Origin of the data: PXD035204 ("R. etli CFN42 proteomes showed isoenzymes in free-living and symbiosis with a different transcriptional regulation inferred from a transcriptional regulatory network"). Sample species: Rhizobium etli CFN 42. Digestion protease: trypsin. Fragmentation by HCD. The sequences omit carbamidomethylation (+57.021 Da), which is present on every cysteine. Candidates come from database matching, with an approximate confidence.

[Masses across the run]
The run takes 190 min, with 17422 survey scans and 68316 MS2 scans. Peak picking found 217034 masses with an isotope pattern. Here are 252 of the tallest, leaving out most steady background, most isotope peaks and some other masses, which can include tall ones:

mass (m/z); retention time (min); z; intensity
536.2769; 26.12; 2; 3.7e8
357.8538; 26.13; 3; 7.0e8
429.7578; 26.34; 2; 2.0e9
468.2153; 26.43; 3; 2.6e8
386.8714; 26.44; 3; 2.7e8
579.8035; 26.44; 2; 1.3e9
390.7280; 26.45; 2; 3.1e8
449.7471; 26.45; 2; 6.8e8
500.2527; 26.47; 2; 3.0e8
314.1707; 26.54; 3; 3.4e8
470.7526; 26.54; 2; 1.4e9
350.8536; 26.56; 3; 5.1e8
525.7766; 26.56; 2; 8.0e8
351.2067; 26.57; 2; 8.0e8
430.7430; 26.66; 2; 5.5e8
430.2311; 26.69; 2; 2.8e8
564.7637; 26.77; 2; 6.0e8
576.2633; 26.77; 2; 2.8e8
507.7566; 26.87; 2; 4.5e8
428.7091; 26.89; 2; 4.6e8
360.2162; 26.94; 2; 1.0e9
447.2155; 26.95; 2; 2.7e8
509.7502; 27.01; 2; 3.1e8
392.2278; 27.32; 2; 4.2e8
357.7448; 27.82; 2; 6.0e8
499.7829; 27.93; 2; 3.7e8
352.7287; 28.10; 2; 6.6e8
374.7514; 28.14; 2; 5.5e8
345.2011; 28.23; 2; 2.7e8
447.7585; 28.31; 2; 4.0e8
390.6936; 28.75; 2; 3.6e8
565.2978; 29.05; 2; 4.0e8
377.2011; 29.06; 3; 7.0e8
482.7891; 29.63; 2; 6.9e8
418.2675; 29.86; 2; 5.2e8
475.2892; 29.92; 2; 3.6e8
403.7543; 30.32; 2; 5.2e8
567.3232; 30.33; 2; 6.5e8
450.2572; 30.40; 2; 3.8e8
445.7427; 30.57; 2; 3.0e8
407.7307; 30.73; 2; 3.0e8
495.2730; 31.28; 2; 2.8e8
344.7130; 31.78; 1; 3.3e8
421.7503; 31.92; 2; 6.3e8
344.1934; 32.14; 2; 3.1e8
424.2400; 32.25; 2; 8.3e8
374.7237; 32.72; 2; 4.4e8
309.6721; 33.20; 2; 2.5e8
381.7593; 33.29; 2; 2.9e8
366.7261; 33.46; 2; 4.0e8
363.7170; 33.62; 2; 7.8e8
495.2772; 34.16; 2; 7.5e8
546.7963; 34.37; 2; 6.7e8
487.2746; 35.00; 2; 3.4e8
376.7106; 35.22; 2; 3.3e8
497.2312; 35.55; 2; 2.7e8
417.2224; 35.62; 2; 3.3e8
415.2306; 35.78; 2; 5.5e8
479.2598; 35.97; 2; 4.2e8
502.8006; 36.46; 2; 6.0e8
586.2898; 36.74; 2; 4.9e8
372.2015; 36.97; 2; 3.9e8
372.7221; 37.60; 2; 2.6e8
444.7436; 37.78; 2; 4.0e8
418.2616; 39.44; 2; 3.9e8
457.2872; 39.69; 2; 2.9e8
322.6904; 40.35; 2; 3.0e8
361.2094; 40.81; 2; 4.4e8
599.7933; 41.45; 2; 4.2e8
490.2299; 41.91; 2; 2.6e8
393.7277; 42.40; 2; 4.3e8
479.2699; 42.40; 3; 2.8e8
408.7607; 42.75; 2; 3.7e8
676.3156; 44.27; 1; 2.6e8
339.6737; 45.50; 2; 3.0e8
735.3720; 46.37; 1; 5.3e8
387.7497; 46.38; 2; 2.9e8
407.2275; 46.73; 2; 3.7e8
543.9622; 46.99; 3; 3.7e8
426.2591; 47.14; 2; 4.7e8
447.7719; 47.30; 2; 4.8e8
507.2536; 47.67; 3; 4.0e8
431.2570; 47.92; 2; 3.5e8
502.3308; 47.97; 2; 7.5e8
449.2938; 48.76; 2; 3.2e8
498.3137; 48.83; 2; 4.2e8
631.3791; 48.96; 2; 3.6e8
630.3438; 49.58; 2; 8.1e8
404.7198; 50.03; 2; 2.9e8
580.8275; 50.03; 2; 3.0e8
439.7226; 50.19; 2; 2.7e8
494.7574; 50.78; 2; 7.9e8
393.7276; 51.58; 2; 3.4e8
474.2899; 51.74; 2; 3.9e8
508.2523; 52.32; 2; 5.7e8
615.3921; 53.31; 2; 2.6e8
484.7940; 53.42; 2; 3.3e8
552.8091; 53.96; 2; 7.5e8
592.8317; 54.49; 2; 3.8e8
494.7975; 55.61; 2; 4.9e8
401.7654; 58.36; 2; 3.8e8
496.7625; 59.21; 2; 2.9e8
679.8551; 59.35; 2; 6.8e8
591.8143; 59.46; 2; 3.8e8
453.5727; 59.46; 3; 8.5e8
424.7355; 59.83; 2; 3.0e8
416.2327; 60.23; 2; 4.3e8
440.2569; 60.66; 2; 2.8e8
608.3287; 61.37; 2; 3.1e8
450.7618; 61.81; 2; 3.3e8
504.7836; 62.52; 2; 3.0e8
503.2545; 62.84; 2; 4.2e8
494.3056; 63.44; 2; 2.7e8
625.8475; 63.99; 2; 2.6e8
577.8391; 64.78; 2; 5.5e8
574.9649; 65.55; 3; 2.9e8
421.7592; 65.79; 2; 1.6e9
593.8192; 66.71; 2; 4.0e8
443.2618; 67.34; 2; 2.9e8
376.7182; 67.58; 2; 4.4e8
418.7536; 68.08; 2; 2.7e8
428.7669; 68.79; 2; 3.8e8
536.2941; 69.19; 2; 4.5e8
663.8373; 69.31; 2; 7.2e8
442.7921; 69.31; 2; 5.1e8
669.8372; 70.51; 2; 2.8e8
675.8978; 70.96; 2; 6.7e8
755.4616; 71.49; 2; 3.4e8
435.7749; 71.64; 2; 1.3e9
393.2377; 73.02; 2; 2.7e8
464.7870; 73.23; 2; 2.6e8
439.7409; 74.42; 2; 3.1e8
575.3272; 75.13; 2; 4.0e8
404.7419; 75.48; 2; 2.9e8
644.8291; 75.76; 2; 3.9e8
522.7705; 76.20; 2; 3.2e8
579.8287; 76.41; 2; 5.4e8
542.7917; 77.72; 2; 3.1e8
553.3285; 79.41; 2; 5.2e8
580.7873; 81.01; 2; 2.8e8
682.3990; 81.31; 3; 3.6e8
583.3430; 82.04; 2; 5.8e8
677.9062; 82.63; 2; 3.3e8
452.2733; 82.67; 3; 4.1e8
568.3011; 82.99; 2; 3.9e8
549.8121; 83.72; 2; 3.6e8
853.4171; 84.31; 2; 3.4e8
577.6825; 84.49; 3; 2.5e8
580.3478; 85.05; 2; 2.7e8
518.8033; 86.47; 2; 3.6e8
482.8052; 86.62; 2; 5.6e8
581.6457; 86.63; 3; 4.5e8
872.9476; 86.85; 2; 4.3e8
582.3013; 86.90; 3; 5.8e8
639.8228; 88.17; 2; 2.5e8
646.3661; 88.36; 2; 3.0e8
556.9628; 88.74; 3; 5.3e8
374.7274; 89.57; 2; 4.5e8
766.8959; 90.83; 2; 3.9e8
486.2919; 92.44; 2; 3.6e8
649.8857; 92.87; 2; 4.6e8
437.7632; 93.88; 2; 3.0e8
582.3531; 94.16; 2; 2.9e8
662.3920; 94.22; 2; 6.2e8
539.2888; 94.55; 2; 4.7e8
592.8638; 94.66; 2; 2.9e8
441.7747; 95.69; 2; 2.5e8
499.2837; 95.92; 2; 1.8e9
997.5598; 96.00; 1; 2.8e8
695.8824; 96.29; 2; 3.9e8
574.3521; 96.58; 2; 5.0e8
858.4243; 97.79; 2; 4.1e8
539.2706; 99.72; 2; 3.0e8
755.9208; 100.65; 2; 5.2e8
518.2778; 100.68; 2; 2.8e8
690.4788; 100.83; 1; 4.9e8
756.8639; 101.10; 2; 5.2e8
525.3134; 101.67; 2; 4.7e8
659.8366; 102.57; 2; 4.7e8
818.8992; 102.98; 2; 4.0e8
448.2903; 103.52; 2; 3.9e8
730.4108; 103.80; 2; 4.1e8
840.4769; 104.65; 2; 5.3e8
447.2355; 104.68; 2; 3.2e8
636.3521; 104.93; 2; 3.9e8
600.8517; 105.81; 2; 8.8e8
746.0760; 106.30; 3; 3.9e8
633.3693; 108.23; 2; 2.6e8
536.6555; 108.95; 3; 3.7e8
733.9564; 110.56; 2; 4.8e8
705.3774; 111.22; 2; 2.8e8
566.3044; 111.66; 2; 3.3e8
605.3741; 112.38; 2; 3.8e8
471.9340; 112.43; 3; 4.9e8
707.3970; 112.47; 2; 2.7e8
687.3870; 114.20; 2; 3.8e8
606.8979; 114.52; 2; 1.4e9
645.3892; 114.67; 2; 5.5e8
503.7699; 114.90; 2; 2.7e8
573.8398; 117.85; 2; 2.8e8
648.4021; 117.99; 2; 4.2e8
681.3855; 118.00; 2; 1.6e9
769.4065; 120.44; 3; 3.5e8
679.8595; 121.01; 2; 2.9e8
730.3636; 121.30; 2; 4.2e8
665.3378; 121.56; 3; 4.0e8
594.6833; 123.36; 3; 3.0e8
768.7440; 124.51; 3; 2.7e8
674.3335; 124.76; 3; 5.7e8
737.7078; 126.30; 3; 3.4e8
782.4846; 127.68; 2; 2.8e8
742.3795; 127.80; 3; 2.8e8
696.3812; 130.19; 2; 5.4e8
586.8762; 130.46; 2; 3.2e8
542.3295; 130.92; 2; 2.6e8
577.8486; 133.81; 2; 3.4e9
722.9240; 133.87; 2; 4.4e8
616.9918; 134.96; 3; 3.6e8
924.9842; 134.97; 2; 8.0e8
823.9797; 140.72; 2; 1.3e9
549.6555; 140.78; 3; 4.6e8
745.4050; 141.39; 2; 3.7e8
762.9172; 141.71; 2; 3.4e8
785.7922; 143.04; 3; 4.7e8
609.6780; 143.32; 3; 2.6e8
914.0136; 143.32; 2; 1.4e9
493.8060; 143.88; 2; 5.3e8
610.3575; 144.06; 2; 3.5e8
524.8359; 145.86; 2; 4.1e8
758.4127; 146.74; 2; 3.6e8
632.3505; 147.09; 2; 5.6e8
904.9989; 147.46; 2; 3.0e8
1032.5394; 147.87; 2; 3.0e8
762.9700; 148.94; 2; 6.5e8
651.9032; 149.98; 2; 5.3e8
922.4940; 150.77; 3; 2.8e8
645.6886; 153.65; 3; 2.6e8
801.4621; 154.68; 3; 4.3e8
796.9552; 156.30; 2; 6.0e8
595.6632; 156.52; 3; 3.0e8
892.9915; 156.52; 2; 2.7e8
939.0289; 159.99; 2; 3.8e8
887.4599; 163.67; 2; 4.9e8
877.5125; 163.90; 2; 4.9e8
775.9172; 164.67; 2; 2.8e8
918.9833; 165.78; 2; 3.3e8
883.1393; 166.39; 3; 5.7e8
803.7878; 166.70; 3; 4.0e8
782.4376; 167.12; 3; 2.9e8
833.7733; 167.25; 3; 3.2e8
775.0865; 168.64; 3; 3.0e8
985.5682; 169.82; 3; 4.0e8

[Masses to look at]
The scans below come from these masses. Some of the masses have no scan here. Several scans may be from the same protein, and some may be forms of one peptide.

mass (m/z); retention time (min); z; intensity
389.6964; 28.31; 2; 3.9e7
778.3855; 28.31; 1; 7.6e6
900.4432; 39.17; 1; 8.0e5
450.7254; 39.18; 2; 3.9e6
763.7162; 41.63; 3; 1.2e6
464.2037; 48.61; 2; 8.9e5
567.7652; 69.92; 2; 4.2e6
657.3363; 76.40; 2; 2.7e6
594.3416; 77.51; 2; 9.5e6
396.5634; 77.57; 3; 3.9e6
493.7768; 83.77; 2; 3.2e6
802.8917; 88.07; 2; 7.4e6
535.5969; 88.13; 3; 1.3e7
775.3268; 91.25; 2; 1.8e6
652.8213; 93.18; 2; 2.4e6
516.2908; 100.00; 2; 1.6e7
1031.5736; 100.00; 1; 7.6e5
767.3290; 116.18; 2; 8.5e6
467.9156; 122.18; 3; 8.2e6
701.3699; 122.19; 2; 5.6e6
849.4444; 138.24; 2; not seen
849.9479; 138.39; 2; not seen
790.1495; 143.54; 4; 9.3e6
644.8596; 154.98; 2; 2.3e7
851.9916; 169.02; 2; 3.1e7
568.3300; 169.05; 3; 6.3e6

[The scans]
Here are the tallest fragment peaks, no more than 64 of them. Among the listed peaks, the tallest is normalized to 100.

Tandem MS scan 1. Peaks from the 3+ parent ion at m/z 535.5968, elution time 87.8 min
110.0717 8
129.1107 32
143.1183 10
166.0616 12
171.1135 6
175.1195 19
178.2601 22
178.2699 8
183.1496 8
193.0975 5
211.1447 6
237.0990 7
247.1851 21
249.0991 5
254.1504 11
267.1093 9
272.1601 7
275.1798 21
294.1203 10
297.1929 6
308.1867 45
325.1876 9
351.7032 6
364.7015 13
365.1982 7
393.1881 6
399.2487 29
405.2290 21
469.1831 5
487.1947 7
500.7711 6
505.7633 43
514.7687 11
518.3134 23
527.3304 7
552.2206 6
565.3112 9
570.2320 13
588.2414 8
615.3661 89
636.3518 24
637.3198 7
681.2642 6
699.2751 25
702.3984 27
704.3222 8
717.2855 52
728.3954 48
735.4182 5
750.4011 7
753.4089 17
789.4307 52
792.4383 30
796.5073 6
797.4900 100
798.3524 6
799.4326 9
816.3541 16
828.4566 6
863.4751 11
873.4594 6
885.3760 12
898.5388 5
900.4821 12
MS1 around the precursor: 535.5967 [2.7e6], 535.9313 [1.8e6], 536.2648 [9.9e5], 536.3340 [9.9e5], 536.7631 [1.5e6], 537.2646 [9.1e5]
What each peak is: 175.12 -> y(1), 405.23 -> y(3), 518.31 -> y(4), 615.37 -> y(5), 308.19 -> y(5) 2+, 702.40 -> y(6), 351.70 -> y(6) 2+, 789.43 -> y(7), 267.11 -> b(2), 487.19 -> b(4), 588.24 -> b(5), 717.29 -> b(6), 816.35 -> b(7), 249.10 -> b(2)-H2O, 469.18 -> b(4)-H2O, 570.23 -> b(5)-H2O, 699.28 -> b(6)-H2O, 885.38 -> b(8)-H2O, 183.15 -> internal PL-CO, 211.14 -> internal PL, 110.07 -> H immonium
Sequence: EHGYTEVSSPLMVR
Confidence in the match: very high
Protein: Serine--tRNA ligase (serS, Q2K967)

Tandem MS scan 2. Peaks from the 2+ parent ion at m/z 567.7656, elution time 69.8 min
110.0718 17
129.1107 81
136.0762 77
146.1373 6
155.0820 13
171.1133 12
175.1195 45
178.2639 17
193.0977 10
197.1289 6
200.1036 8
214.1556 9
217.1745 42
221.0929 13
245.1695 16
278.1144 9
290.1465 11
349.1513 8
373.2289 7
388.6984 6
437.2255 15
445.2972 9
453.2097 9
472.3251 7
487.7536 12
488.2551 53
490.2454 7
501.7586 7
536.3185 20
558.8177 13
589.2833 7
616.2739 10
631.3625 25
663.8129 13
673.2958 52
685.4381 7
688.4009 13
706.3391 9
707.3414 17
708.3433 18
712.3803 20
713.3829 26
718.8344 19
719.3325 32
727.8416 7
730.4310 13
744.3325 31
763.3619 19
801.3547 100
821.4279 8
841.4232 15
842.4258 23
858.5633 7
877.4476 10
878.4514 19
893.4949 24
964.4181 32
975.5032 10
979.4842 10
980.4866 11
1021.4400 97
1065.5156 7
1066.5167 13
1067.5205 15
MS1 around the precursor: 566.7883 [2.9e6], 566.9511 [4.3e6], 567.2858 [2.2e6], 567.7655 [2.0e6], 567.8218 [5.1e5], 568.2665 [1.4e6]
What each peak is: 175.12 -> y(1), 290.15 -> y(2), 453.21 -> y(3), 616.27 -> y(4), 673.30 -> y(5), 744.33 -> y(6), 801.35 -> y(7), 964.42 -> y(8), 1021.44 -> y(9), 171.11 -> b(2), 278.11 -> internal GYG, 349.15 -> internal GYGA, 136.08 -> Y immonium
Sequence: IGYGAGYYDR
Confidence in the match: very high
Protein: 5-formyltetrahydrofolate cyclo-ligase (RHE_CH03471, Q2K4K9)

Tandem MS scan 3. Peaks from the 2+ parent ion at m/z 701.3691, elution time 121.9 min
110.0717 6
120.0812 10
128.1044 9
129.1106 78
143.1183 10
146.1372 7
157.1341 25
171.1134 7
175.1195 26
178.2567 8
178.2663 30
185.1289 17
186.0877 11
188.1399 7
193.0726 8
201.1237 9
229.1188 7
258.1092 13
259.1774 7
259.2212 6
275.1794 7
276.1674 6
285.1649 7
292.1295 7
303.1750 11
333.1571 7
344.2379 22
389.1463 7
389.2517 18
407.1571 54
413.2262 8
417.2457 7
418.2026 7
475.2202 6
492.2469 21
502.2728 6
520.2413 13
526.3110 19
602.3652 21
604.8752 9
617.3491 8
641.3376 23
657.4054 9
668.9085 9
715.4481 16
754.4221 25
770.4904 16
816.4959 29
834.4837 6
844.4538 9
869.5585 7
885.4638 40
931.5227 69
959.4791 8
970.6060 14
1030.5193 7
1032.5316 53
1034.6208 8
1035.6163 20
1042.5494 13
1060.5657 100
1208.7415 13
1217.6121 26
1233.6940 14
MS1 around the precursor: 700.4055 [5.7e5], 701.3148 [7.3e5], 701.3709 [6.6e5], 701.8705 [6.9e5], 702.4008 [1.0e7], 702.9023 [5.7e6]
What each peak is: 175.12 -> y(1), 276.17 -> y(2), 413.23 -> y(3), 526.31 -> y(4), 641.34 -> y(5), 754.42 -> y(6), 885.46 -> y(7), 1032.53 -> y(8), 1217.61 -> y(10), 185.13 -> b(2), 157.13 -> a(2), 333.16 -> internal GQF, 110.07 -> H immonium, 120.08 -> F immonium
Sequence: ALGQFMIDLHTR
Confidence in the match: very high
Protein: Serine--tRNA ligase (serS, Q2K967)

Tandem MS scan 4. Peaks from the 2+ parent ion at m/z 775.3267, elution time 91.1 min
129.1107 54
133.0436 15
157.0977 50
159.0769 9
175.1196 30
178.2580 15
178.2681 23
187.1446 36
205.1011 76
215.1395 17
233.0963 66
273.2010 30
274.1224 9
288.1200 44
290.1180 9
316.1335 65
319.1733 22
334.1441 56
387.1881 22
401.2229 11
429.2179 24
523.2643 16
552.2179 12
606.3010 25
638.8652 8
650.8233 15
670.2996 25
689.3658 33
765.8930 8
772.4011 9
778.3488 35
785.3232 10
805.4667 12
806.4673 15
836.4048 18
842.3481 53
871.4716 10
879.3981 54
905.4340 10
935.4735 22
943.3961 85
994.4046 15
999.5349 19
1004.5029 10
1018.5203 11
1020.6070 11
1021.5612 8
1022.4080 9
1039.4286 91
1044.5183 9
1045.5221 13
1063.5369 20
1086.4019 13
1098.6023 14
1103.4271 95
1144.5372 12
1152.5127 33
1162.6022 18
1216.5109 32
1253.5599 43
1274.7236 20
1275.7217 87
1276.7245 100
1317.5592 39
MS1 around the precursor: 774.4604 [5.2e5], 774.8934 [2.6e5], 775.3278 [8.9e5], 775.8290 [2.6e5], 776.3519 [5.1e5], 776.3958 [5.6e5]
What each peak is: 175.12 -> y(1), 319.17 -> y(3), 523.26 -> y(5), 670.30 -> y(6), 785.32 -> y(7), 842.35 -> y(8), 943.40 -> y(9), 1103.43 -> y(10), 552.22 -> y(10) 2+, 1216.51 -> y(11), 1317.56 -> y(12), 233.10 -> b(2), 334.14 -> b(3), 606.30 -> y(6)-CH4SO, 778.35 -> y(8)-CH4SO, 879.40 -> y(9)-CH4SO, 1039.43 -> y(10)-CH4SO, 1086.40 -> y(10)-NH3, 1152.51 -> y(11)-CH4SO, 1253.56 -> y(12)-CH4SO, 316.13 -> b(3)-H2O, 429.22 -> b(4)-H2O, 205.10 -> a(2), 133.04 -> C(cam) immonium
Sequence: TMTLCTGDM[Oxidation]GFGSR
Confidence in the match: very high
Protein: Serine--tRNA ligase (serS, Q2K967)

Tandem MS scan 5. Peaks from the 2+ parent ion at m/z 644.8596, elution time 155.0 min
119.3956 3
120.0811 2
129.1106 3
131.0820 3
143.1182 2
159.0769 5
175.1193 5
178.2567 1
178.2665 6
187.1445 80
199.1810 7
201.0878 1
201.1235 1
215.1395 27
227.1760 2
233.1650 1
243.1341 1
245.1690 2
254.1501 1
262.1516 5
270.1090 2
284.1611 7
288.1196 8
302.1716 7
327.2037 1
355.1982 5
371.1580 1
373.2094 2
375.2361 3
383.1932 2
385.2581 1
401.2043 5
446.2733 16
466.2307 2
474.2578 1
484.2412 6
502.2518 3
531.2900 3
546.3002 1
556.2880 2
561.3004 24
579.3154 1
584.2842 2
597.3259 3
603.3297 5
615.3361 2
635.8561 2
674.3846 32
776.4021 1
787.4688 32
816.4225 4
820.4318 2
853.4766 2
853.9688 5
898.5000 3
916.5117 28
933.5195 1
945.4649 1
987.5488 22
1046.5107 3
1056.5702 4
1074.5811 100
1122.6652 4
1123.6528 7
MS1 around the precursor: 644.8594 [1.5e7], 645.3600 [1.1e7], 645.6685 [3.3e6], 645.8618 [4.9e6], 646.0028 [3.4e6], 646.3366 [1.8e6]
What each peak is: 175.12 -> y(1), 262.15 -> y(2), 375.24 -> y(3), 446.27 -> y(4), 561.30 -> y(5), 674.38 -> y(6), 787.47 -> y(7), 916.51 -> y(8), 987.55 -> y(9), 1074.58 -> y(10), 215.14 -> b(2), 302.17 -> b(3), 373.21 -> b(4), 502.25 -> b(5), 615.34 -> b(6), 898.50 -> y(8)-H2O, 1056.57 -> y(10)-H2O, 284.16 -> b(3)-H2O, 355.20 -> b(4)-H2O, 484.24 -> b(5)-H2O, 597.33 -> b(6)-H2O, 187.14 -> a(2), 474.26 -> a(5), 635.86 -> precursor-H2O 2+, 131.08 -> internal SA-CO, 159.08 -> internal SA, 199.18 -> internal LI-CO, 201.09 -> internal AE, 201.12 -> internal LS, 227.18 -> internal LI, 243.13 -> internal EL, 270.11 -> internal SAE-H2O, 288.12 -> internal SAE, 401.20 -> internal LSAE
Sequence: TLSAELIDALSR
Confidence in the match: very high
Protein: Serine--tRNA ligase (serS, Q2K967)

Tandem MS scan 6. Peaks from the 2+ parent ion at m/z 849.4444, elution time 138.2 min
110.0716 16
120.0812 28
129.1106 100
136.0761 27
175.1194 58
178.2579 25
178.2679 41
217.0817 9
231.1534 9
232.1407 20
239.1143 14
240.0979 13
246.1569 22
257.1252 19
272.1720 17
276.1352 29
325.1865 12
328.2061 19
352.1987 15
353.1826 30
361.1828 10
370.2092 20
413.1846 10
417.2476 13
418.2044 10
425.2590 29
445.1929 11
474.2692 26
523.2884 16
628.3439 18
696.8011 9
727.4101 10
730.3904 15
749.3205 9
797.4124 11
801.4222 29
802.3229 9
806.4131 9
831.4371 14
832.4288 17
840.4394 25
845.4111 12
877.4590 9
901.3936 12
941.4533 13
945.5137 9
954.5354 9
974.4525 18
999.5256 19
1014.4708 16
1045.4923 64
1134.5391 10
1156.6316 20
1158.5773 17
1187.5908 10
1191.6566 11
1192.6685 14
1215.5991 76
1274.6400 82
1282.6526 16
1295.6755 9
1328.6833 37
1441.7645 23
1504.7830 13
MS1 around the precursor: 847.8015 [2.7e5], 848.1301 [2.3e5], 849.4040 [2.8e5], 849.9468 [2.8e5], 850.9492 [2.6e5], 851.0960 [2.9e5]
What each peak is: 175.12 -> y(1), 361.18 -> y(3), 418.20 -> y(4), 730.39 -> y(8), 845.41 -> y(9), 974.45 -> y(10), 1045.49 -> y(11), 1158.58 -> y(12), 1215.60 -> y(13), 1328.68 -> y(14), 1441.76 -> y(15), 257.13 -> b(2), 370.21 -> b(3), 239.11 -> b(2)-H2O, 240.10 -> b(2)-NH3, 352.20 -> b(3)-H2O, 353.18 -> b(3)-NH3, 523.29 -> b(5)-NH3, 840.44 -> precursor-H2O 2+
Sequence: QQLIGIAEDVAAAGGER
Confidence in the match: very high
Protein: Hypothetical conserved protein (RHE_CH03313, Q2K509)

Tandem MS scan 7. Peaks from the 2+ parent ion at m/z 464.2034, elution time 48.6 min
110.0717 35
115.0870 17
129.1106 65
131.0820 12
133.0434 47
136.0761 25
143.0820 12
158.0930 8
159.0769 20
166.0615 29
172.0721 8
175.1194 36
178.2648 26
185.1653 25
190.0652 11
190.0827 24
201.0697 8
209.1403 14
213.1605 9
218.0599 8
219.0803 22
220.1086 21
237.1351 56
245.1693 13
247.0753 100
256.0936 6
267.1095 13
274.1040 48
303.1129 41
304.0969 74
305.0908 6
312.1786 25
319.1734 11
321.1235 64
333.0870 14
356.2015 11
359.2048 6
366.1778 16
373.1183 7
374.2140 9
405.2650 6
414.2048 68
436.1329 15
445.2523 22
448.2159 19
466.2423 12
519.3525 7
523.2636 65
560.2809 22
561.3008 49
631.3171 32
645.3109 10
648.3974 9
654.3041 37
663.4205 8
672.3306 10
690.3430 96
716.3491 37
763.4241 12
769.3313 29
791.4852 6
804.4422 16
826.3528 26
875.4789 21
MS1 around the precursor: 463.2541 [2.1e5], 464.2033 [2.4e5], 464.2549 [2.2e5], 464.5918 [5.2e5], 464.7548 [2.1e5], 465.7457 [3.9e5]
Against scan 4, this peptide measures about 622.25 Da lighter. The peaks in common include scan 4's y(1), y(3) and y(5).
What each peak is: 175.12 -> y(1), 319.17 -> y(3), 466.24 -> y(4), 523.26 -> y(5), 654.30 -> y(6), 769.33 -> y(7), 826.35 -> y(8), 159.08 -> b(2), 274.10 -> b(3), 158.09 -> y(1)-NH3, 256.09 -> b(3)-H2O, 131.08 -> a(2)
Sequence: TGDMGFGSR
Confidence in the match: very high
Protein: Serine--tRNA ligase (serS, Q2K967)

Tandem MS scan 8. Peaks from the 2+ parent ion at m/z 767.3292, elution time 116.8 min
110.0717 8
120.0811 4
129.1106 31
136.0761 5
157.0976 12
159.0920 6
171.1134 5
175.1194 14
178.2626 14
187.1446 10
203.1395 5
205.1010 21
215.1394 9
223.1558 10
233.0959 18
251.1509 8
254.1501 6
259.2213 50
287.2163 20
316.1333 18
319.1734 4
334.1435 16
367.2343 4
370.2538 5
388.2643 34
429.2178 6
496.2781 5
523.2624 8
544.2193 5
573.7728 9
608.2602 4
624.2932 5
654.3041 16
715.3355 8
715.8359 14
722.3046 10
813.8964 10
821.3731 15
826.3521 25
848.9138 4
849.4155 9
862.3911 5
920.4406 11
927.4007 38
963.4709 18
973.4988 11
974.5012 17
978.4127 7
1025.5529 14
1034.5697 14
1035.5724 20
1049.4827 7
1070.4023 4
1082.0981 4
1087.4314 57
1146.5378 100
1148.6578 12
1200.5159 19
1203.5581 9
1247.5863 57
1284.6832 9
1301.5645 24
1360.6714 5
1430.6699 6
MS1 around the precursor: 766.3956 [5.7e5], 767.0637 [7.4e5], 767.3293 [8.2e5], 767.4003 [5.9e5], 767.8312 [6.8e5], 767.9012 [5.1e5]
Against scan 4, this peptide measures about 15.99 Da lighter. Shared peaks include scan 4's b(2), b(3), y(1), y(3) and y(5). Moved by the same mass, divided by the ion's charge: scan 4's y(6) to 654.30, y(8) to 826.35, y(9) to 927.40, y(10) to 1087.43, y(10) 2+ to 544.22.
What each peak is: 175.12 -> y(1), 319.17 -> y(3), 523.26 -> y(5), 654.30 -> y(6), 826.35 -> y(8), 927.40 -> y(9), 1087.43 -> y(10), 544.22 -> y(10) 2+, 1200.52 -> y(11), 1301.56 -> y(12), 233.10 -> b(2), 334.14 -> b(3), 1070.40 -> y(10)-NH3, 316.13 -> b(3)-H2O, 429.22 -> b(4)-H2O, 205.10 -> a(2), 120.08 -> F immonium
Sequence: TMTLCTGDMGFGSR
Confidence in the match: very high
Protein: Serine--tRNA ligase (serS, Q2K967)

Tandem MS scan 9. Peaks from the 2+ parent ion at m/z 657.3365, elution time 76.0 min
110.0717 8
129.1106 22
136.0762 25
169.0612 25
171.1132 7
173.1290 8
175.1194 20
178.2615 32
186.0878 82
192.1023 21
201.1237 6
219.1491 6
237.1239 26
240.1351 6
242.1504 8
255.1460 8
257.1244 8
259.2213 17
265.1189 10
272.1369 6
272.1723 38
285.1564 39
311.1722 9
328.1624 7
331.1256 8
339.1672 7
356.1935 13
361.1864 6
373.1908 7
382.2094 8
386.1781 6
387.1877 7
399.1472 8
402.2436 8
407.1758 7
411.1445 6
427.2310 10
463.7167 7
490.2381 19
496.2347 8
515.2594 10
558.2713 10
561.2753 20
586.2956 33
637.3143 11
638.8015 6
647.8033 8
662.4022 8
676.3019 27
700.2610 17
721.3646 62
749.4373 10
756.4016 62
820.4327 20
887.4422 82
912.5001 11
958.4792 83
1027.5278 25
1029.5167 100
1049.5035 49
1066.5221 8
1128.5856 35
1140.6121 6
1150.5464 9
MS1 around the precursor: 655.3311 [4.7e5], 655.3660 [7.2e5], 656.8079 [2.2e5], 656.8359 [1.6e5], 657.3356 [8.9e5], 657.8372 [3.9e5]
What each peak is: 175.12 -> y(1), 272.17 -> y(2), 515.26 -> y(4), 586.30 -> y(5), 756.40 -> y(7), 887.44 -> y(8), 958.48 -> y(9), 1029.52 -> y(10), 1128.59 -> y(11), 186.09 -> b(2), 285.16 -> b(3), 356.19 -> b(4), 427.23 -> b(5), 558.27 -> b(6), 255.15 -> y(2)-NH3, 169.06 -> b(2)-NH3, 339.17 -> b(4)-NH3, 171.11 -> internal VA, 242.15 -> internal VAA, 257.12 -> internal AAN, 373.19 -> internal VAAM
Sequence: GQVAAMVAANEPR
Confidence in the match: very high
Protein: Thiol:disulfide interchange protein (tlpA, Q2K3P3)

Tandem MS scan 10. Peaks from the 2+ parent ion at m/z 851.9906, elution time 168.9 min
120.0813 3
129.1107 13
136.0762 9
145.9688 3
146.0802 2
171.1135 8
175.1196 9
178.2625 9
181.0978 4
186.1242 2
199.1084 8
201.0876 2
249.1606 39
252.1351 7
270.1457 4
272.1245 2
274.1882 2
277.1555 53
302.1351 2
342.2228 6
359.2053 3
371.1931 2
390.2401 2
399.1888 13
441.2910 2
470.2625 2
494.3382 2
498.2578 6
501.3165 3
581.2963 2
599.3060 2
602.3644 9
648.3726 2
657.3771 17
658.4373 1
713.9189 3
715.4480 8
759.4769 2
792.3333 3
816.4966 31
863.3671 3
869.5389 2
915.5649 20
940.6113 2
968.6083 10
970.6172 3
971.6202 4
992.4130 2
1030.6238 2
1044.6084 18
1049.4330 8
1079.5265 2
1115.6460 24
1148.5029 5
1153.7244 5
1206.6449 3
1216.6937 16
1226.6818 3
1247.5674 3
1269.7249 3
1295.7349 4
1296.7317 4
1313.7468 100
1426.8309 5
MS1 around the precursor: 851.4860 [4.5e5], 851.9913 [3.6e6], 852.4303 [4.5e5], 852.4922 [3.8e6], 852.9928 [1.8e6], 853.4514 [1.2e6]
What each peak is: 175.12 -> y(1), 274.19 -> y(2), 501.32 -> y(4), 602.36 -> y(5), 715.45 -> y(6), 816.50 -> y(7), 915.56 -> y(8), 1044.61 -> y(9), 1115.65 -> y(10), 1216.69 -> y(11), 1313.75 -> y(12), 657.38 -> y(12) 2+, 1426.83 -> y(13), 713.92 -> y(13) 2+, 277.16 -> b(2), 390.24 -> b(3), 1295.73 -> y(12)-H2O, 1296.73 -> y(12)-NH3, 648.37 -> y(12)-H2O 2+, 249.16 -> a(2), 171.11 -> internal PT-CO, 181.10 -> internal PT-H2O, 199.11 -> internal PT, 201.09 -> internal AE, 252.14 -> internal PTA-H2O, 270.15 -> internal PTA, 302.14 -> internal TAE, 399.19 -> internal PTAE, 498.26 -> internal PTAEV, 599.31 -> internal PTAEVT, 136.08 -> Y immonium
Sequence: YLIPTAEVTLTNLVR
Confidence in the match: very high
Protein: Serine--tRNA ligase (serS, Q2K967)

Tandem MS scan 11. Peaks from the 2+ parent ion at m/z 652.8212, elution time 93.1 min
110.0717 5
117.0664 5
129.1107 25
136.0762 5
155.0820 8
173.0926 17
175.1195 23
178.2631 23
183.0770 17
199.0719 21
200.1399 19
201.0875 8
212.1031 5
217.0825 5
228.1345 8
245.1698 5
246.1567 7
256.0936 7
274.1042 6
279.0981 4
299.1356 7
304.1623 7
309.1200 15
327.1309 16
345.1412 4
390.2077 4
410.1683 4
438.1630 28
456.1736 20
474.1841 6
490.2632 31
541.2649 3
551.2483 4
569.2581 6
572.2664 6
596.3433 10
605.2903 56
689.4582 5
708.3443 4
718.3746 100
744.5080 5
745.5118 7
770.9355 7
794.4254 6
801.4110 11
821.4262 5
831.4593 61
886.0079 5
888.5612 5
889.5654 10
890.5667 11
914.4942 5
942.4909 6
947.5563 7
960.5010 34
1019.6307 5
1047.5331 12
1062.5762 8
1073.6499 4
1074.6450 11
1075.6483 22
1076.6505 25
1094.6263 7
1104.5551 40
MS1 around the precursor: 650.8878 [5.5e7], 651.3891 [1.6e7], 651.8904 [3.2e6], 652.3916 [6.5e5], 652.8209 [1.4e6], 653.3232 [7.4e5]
What each peak is: 175.12 -> y(1), 304.16 -> y(2), 490.26 -> y(4), 605.29 -> y(5), 718.37 -> y(6), 831.46 -> y(7), 960.50 -> y(8), 1047.53 -> y(9), 1104.56 -> y(10), 201.09 -> b(2), 345.14 -> b(4), 474.18 -> b(5), 942.49 -> y(8)-H2O, 183.08 -> b(2)-H2O, 327.13 -> b(4)-H2O, 456.17 -> b(5)-H2O, 569.26 -> b(6)-H2O, 173.09 -> a(2), 199.07 -> internal SE-H2O, 217.08 -> internal SE, 256.09 -> internal GSE-H2O, 274.10 -> internal GSE
Sequence: EAGSEIIDSVER
Confidence in the match: very high
Protein: Hypothetical conserved protein (RHE_CH03313, Q2K509)

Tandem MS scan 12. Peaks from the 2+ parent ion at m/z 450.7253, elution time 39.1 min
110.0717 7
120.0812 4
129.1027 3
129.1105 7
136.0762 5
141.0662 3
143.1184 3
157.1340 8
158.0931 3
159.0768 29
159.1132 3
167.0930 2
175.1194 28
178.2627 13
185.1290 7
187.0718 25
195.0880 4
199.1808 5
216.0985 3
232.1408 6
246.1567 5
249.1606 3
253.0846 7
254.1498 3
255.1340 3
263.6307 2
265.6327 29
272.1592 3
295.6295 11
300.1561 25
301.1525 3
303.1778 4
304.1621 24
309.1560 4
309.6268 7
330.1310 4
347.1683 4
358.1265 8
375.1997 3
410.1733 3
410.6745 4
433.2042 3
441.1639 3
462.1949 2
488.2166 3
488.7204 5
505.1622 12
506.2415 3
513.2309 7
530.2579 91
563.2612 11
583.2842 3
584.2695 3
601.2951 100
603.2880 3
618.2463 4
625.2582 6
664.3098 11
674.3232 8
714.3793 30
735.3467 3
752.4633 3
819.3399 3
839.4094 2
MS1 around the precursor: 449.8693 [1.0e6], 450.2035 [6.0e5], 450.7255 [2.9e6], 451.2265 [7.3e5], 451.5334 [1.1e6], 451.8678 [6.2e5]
What each peak is: 175.12 -> y(1), 304.16 -> y(2), 433.20 -> y(3), 530.26 -> y(4), 265.63 -> y(4) 2+, 601.30 -> y(5), 301.15 -> y(5) 2+, 714.38 -> y(6), 187.07 -> b(2), 300.16 -> b(3), 158.09 -> y(1)-NH3, 513.23 -> y(4)-NH3, 583.28 -> y(5)-H2O, 584.27 -> y(5)-NH3, 159.08 -> a(2), 272.16 -> a(3), 157.13 -> internal AI-CO, 185.13 -> internal AI
Sequence: DAIAPEER
Confidence in the match: very high
Protein: 5-formyltetrahydrofolate cyclo-ligase (RHE_CH03471, Q2K4K9)

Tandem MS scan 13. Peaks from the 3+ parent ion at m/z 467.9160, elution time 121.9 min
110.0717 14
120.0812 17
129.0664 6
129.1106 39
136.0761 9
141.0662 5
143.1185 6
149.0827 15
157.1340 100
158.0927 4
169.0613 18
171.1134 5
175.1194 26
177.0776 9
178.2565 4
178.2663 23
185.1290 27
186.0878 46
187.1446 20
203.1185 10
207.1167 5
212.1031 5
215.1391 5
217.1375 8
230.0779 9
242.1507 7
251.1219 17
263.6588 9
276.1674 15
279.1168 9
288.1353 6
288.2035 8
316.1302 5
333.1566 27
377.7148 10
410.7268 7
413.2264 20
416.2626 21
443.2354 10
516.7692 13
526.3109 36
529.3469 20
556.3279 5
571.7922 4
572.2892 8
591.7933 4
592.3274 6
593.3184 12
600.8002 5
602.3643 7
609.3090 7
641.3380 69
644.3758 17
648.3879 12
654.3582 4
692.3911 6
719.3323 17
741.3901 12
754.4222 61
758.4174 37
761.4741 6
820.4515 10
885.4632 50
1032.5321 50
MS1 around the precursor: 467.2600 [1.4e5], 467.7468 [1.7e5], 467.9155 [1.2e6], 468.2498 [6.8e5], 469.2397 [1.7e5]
Same neutral mass as scan 3, in a different charge state and at about the same time. Shared peaks include that scan's y(1), y(2), y(3), y(4), y(5), y(6), y(7) and y(8).
What each peak is: 175.12 -> y(1), 276.17 -> y(2), 413.23 -> y(3), 207.12 -> y(3) 2+, 526.31 -> y(4), 263.66 -> y(4) 2+, 641.34 -> y(5), 754.42 -> y(6), 377.71 -> y(6) 2+, 885.46 -> y(7), 443.24 -> y(7) 2+, 1032.53 -> y(8), 516.77 -> y(8) 2+, 609.31 -> y(10) 2+, 185.13 -> b(2), 242.15 -> b(3), 158.09 -> y(1)-NH3, 571.79 -> y(9)-H2O 2+, 572.29 -> y(9)-NH3 2+, 600.80 -> y(10)-NH3 2+, 157.13 -> a(2), 143.12 -> internal LG-CO, 171.11 -> internal LG, 186.09 -> internal GQ, 251.12 -> internal FM-CO, 279.12 -> internal FM, 333.16 -> internal GQF, 110.07 -> H immonium, 120.08 -> F immonium
Sequence: ALGQFMIDLHTR
Confidence in the match: very high
Protein: Serine--tRNA ligase (serS, Q2K967)

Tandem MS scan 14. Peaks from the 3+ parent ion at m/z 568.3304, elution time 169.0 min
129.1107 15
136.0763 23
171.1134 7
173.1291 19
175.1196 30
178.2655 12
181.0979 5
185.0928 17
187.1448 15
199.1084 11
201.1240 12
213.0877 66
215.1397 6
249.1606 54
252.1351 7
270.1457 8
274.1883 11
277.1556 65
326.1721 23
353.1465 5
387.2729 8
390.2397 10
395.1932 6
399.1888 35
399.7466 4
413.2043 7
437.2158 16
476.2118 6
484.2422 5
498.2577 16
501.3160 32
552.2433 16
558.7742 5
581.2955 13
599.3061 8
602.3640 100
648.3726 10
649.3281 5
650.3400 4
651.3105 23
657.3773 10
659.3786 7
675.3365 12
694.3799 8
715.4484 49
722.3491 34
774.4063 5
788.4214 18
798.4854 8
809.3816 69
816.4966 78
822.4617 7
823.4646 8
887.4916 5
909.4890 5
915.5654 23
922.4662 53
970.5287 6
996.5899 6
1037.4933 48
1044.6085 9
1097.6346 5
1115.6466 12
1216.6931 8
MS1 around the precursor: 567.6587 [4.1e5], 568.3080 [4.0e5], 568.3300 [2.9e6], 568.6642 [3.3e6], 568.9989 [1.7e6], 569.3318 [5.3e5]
The same neutral mass as scan 10, in a different charge state and at about the same time. Recurring here: scan 10's y(5), y(6), y(7), y(8), y(9), y(10), y(11) and y(12) 2+.
What each peak is: 175.12 -> y(1), 274.19 -> y(2), 387.27 -> y(3), 501.32 -> y(4), 602.36 -> y(5), 715.45 -> y(6), 816.50 -> y(7), 915.57 -> y(8), 1044.61 -> y(9), 1115.65 -> y(10), 1216.69 -> y(11), 657.38 -> y(12) 2+, 277.16 -> b(2), 390.24 -> b(3), 659.38 -> b(6), 788.42 -> b(7), 887.49 -> b(8), 798.49 -> y(7)-H2O, 399.75 -> y(7)-H2O 2+, 1097.63 -> y(10)-H2O, 648.37 -> y(12)-H2O 2+, 970.53 -> b(9)-H2O, 249.16 -> a(2), 171.11 -> internal PT-CO, 173.13 -> internal VT-CO, 181.10 -> internal PT-H2O, 187.14 -> internal TL-CO, 199.11 -> internal PT, 201.12 -> internal VT, 215.14 -> internal TL, 252.14 -> internal PTA-H2O, 270.15 -> internal PTA, 399.19 -> internal PTAE, 498.26 -> internal PTAEV, 599.31 -> internal PTAEVT, 136.08 -> Y immonium
Sequence: YLIPTAEVTLTNLVR
Confidence in the match: very high
Protein: Serine--tRNA ligase (serS, Q2K967)

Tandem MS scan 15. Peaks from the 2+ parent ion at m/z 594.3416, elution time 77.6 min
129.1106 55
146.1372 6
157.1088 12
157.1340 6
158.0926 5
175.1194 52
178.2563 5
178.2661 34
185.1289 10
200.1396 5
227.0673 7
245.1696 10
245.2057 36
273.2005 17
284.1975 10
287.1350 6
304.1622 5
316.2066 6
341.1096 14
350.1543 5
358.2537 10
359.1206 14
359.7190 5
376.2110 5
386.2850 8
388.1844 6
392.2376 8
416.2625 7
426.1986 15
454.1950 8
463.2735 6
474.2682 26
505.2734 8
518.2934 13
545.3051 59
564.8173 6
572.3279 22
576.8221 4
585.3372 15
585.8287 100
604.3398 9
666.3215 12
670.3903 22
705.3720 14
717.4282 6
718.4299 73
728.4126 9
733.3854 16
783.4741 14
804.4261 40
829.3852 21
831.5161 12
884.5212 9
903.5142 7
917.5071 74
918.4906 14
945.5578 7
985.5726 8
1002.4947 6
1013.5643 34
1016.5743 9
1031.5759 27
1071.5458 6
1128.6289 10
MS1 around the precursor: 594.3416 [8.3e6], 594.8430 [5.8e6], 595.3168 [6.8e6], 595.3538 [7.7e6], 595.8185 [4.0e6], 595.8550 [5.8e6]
What each peak is: 175.12 -> y(1), 304.16 -> y(2), 518.29 -> y(4), 918.49 -> y(8), 1031.58 -> y(9), 670.39 -> b(6), 783.47 -> b(7), 392.24 -> b(7) 2+, 884.52 -> b(8), 1013.56 -> b(9), 157.11 -> y(1)-H2O, 158.09 -> y(1)-NH3, 287.14 -> y(2)-NH3, 388.18 -> y(3)-NH3, 985.57 -> a(9), 585.34 -> precursor-H2O 2+, 585.83 -> precursor-NH3 2+, 284.20 -> internal LGL
Sequence: RLGLTELTER
Confidence in the match: very high
Protein: Hypothetical conserved protein (RHE_CH00515, Q2KCV2)

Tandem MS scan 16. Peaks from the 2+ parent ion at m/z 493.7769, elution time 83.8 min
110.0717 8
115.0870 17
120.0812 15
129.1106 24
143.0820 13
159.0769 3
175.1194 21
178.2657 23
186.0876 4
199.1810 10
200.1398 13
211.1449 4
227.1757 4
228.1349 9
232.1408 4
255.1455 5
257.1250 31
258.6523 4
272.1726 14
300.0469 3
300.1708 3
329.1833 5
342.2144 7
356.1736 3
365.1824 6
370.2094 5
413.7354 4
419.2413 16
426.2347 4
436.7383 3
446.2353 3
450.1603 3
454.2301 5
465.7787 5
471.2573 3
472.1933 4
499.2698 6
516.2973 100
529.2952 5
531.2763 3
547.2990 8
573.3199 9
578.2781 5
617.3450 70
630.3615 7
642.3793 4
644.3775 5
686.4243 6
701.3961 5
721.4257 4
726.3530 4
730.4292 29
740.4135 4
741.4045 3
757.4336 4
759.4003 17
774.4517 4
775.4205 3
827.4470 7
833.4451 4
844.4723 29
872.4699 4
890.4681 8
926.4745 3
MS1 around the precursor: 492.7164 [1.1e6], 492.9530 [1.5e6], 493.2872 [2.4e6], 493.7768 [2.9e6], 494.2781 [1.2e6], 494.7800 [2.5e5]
What each peak is: 175.12 -> y(1), 419.24 -> y(3), 516.30 -> y(4), 258.65 -> y(4) 2+, 617.35 -> y(5), 730.43 -> y(6), 844.47 -> y(7), 143.08 -> b(2), 257.13 -> b(3), 370.21 -> b(4), 471.26 -> b(5), 499.27 -> y(4)-NH3, 300.17 -> y(5)-H2O 2+, 827.45 -> y(7)-NH3, 413.74 -> y(7)-H2O 2+, 454.23 -> b(5)-NH3, 115.09 -> a(2), 342.21 -> a(4), 186.09 -> internal AN, 200.14 -> internal NL-CO, 211.14 -> internal PL, 228.13 -> internal NL, 329.18 -> internal NLT, 426.23 -> internal NLTP
Sequence: AANLTPLMR
Confidence in the match: very high
Protein: Thiol:disulfide interchange protein (tlpA, Q2K3P3)

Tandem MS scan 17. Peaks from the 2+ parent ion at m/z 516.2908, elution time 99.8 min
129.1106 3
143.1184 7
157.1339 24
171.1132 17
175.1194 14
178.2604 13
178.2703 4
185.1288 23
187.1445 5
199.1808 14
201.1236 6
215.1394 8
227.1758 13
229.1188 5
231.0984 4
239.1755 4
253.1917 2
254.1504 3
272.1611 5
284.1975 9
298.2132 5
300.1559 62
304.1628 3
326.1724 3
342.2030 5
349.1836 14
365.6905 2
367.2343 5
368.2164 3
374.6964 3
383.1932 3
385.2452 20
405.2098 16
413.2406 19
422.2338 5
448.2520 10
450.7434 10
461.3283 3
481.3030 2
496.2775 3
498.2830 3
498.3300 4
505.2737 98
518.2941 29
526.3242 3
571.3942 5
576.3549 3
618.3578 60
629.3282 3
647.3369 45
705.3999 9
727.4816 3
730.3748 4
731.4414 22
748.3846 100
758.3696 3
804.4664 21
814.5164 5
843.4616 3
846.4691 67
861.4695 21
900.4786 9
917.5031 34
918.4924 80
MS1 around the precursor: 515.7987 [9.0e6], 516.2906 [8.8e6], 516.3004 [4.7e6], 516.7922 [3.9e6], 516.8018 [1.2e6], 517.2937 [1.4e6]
Against scan 15, this peptide measures about 156.10 Da lighter. The peaks in common include that scan's y(1), y(2), y(4) and y(8).
What each peak is: 175.12 -> y(1), 304.16 -> y(2), 405.21 -> y(3), 518.29 -> y(4), 647.34 -> y(5), 748.38 -> y(6), 374.70 -> y(6) 2+, 861.47 -> y(7), 918.49 -> y(8), 171.11 -> b(2), 284.20 -> b(3), 385.25 -> b(4), 629.33 -> y(5)-H2O, 730.37 -> y(6)-H2O, 365.69 -> y(6)-H2O 2+, 843.46 -> y(7)-H2O, 422.23 -> y(7)-H2O 2+, 900.48 -> y(8)-H2O, 450.74 -> y(8)-H2O 2+, 367.23 -> b(4)-H2O, 496.28 -> b(5)-H2O, 143.12 -> a(2), 187.14 -> internal LT-CO, 215.14 -> internal LT, 231.10 -> internal TE, 254.15 -> internal GLT-H2O, 272.16 -> internal GLT
Sequence: LGLTELTER
Confidence in the match: very high
Protein: Hypothetical conserved protein (RHE_CH00515, Q2KCV2)

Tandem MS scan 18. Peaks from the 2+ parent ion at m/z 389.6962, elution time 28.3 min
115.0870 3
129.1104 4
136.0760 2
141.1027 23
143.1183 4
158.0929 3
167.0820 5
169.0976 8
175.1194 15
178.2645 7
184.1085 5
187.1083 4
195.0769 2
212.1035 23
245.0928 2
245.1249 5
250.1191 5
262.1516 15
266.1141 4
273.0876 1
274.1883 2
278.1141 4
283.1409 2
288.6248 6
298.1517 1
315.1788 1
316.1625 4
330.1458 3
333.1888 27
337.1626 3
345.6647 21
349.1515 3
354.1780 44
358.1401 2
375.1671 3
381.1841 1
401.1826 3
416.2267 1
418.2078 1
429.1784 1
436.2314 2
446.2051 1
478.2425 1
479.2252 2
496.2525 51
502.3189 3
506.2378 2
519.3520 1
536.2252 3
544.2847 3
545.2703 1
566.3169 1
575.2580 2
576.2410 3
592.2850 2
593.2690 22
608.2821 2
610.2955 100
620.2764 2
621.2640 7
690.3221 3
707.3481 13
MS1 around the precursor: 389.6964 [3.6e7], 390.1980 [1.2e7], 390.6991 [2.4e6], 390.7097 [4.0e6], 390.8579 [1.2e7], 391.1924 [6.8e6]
What each peak is: 175.12 -> y(1), 262.15 -> y(2), 333.19 -> y(3), 496.25 -> y(4), 610.30 -> y(5), 707.35 -> y(6), 354.18 -> y(6) 2+, 169.10 -> b(2), 283.14 -> b(3), 446.21 -> b(4), 158.09 -> y(1)-NH3, 245.12 -> y(2)-NH3, 315.18 -> y(3)-H2O, 316.16 -> y(3)-NH3, 478.24 -> y(4)-H2O, 479.23 -> y(4)-NH3, 592.29 -> y(5)-H2O, 593.27 -> y(5)-NH3, 690.32 -> y(6)-NH3, 345.66 -> y(6)-NH3 2+, 266.11 -> b(3)-NH3, 429.18 -> b(4)-NH3, 141.10 -> a(2), 418.21 -> a(4), 381.18 -> precursor-NH3 2+, 184.11 -> internal PN-CO, 212.10 -> internal PN, 250.12 -> internal NY-CO, 278.11 -> internal NY, 349.15 -> internal NYA, 375.17 -> internal PNY, 136.08 -> Y immonium
Sequence: APNYASR
Confidence in the match: very high
Protein: Hypothetical conserved protein (RHE_CH00515, Q2KCV2)

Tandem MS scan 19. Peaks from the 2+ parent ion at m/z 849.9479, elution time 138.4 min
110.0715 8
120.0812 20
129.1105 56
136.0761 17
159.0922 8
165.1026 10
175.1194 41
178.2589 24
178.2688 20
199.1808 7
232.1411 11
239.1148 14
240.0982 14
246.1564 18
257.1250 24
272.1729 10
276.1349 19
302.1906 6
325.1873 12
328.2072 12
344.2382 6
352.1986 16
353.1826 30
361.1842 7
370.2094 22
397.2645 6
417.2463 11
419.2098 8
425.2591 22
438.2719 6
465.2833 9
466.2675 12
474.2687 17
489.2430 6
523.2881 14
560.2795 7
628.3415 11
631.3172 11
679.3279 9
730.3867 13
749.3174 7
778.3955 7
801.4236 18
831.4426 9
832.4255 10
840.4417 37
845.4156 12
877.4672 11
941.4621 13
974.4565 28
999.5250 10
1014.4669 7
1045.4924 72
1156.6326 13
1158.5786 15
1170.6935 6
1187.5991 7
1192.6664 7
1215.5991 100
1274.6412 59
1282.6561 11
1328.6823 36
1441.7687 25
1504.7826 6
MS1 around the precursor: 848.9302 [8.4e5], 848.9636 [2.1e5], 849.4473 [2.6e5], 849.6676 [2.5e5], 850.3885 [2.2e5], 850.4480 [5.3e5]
What each peak is: 175.12 -> y(1), 361.18 -> y(3), 489.24 -> y(5), 560.28 -> y(6), 631.32 -> y(7), 730.39 -> y(8), 845.42 -> y(9), 974.46 -> y(10), 1045.49 -> y(11), 1158.58 -> y(12), 1215.60 -> y(13), 1328.68 -> y(14), 1441.77 -> y(15), 257.13 -> b(2), 370.21 -> b(3), 239.11 -> b(2)-H2O, 240.10 -> b(2)-NH3, 352.20 -> b(3)-H2O, 353.18 -> b(3)-NH3, 465.28 -> b(4)-H2O, 466.27 -> b(4)-NH3, 523.29 -> b(5)-NH3, 840.44 -> precursor-H2O 2+
Sequence: QQLIGIAEDVAAAGGER selected as M+1
Confidence in the match: very high
Protein: Hypothetical conserved protein (RHE_CH03313, Q2K509)

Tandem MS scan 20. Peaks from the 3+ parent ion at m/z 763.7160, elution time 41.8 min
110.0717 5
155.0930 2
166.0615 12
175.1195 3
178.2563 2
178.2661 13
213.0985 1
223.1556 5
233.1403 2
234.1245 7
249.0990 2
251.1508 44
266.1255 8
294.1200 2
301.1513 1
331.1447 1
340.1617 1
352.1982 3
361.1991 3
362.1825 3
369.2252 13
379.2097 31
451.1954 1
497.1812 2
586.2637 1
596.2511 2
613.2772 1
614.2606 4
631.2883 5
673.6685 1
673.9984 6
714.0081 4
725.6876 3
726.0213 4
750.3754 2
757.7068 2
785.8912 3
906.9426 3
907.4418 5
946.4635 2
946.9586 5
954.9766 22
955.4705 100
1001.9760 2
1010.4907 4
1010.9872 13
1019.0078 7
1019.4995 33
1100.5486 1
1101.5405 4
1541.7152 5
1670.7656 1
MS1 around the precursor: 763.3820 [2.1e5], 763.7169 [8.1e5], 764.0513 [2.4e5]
What each peak is: none made
Sequence: no confident match

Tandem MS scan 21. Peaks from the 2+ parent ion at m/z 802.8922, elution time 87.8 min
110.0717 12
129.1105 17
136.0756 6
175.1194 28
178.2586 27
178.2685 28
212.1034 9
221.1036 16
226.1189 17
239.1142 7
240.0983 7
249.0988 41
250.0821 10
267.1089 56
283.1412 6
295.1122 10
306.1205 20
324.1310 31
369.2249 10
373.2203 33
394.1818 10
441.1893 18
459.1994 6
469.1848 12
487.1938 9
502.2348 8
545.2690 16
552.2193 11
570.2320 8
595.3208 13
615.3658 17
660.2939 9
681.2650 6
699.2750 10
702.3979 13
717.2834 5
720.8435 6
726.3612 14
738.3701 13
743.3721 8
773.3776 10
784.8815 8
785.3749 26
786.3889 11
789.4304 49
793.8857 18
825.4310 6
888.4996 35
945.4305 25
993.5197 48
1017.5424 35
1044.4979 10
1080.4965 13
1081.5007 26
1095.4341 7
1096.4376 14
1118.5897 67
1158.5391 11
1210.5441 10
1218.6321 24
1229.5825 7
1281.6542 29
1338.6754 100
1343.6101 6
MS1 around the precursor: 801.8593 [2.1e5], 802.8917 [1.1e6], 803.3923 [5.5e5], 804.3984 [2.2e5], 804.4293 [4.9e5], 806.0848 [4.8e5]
Same neutral mass as scan 1, at another charge and at about the same time. Shared peaks include scan 1's b(2), b(4), b(6), y(1), y(5), y(6) and y(7).
What each peak is: 175.12 -> y(1), 615.37 -> y(5), 702.40 -> y(6), 789.43 -> y(7), 888.50 -> y(8), 1017.54 -> y(9), 1118.59 -> y(10), 1281.65 -> y(11), 1338.68 -> y(12), 738.37 -> y(13) 2+, 267.11 -> b(2), 324.13 -> b(3), 487.19 -> b(4), 717.28 -> b(6), 249.10 -> b(2)-H2O, 306.12 -> b(3)-H2O, 469.18 -> b(4)-H2O, 570.23 -> b(5)-H2O, 699.28 -> b(6)-H2O, 239.11 -> a(2), 459.20 -> a(4), 793.89 -> precursor-H2O 2+, 110.07 -> H immonium, 136.08 -> Y immonium
Sequence: EHGYTEVSSPLMVR
Confidence in the match: very high
Protein: Serine--tRNA ligase (serS, Q2K967)
Likely co-fragmented peptide: YPNANVGDLDGDPTR/2 at m/z 802.37, with 373.22 -> y(3), 545.27 -> y(5), 660.29 -> y(6), 773.38 -> y(7), 945.43 -> y(9), 1044.50 -> y(10), 1158.54 -> y(11), 1229.58 -> y(12)

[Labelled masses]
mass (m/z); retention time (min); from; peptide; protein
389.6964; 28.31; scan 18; APNYASR; Hypothetical conserved protein (Q2KCV2)
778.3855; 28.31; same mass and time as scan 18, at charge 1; APNYASR; Hypothetical conserved protein (Q2KCV2)
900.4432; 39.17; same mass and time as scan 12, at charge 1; DAIAPEER; 5-formyltetrahydrofolate cyclo-ligase (Q2K4K9)
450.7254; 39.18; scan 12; DAIAPEER; 5-formyltetrahydrofolate cyclo-ligase (Q2K4K9)
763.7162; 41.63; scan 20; not assigned; -
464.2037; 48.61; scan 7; TGDMGFGSR; serS
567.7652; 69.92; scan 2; IGYGAGYYDR; 5-formyltetrahydrofolate cyclo-ligase (Q2K4K9)
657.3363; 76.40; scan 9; GQVAAMVAANEPR; tlpA
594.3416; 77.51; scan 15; RLGLTELTER; Hypothetical conserved protein (Q2KCV2)
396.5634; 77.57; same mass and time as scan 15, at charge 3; RLGLTELTER; Hypothetical conserved protein (Q2KCV2)
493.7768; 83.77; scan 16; AANLTPLMR; tlpA
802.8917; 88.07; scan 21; EHGYTEVSSPLMVR; serS
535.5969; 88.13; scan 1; EHGYTEVSSPLMVR; serS
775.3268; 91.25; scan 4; TMTLCTGDM[Oxidation]GFGSR; serS
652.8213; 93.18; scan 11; EAGSEIIDSVER; Hypothetical conserved protein (Q2K509)
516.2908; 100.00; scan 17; LGLTELTER; Hypothetical conserved protein (Q2KCV2)
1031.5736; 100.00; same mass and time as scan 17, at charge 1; LGLTELTER; Hypothetical conserved protein (Q2KCV2)
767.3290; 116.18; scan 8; TMTLCTGDMGFGSR; serS
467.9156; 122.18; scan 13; ALGQFMIDLHTR; serS
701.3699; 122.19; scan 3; ALGQFMIDLHTR; serS
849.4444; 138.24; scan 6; QQLIGIAEDVAAAGGER; Hypothetical conserved protein (Q2K509)
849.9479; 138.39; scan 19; QQLIGIAEDVAAAGGER selected as M+1; Hypothetical conserved protein (Q2K509)
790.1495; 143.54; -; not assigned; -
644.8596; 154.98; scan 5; TLSAELIDALSR; serS
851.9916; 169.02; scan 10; YLIPTAEVTLTNLVR; serS
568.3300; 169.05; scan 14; YLIPTAEVTLTNLVR; serS

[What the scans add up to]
- Scans 1, 3, 4, 5, 7, 8, 10, 13, 14 and 21: 6 peptides of Serine--tRNA ligase (serS, Q2K967). These scans cover residues 93-104, 177-202, 227-241 and 319-332 of its 427 residues.
- Scans 2 and 12: 2 peptides of 5-formyltetrahydrofolate cyclo-ligase (RHE_CH03471, Q2K4K9). These scans cover residues 38-45 and 152-161 of its 214 residues.
- Scans 6, 11 and 19: 2 peptides of Hypothetical conserved protein (RHE_CH03313, Q2K509). These scans cover residues 26-37 and 139-155 of its 172 residues.
- Scans 9 and 16: 2 peptides of Thiol:disulfide interchange protein (tlpA, Q2K3P3). These scans cover residues 56-77 of its 220 residues.
- Scans 15, 17 and 18: 3 peptides of Hypothetical conserved protein (RHE_CH00515, Q2KCV2). These scans cover residues 70-76 and 118-127 of its 177 residues.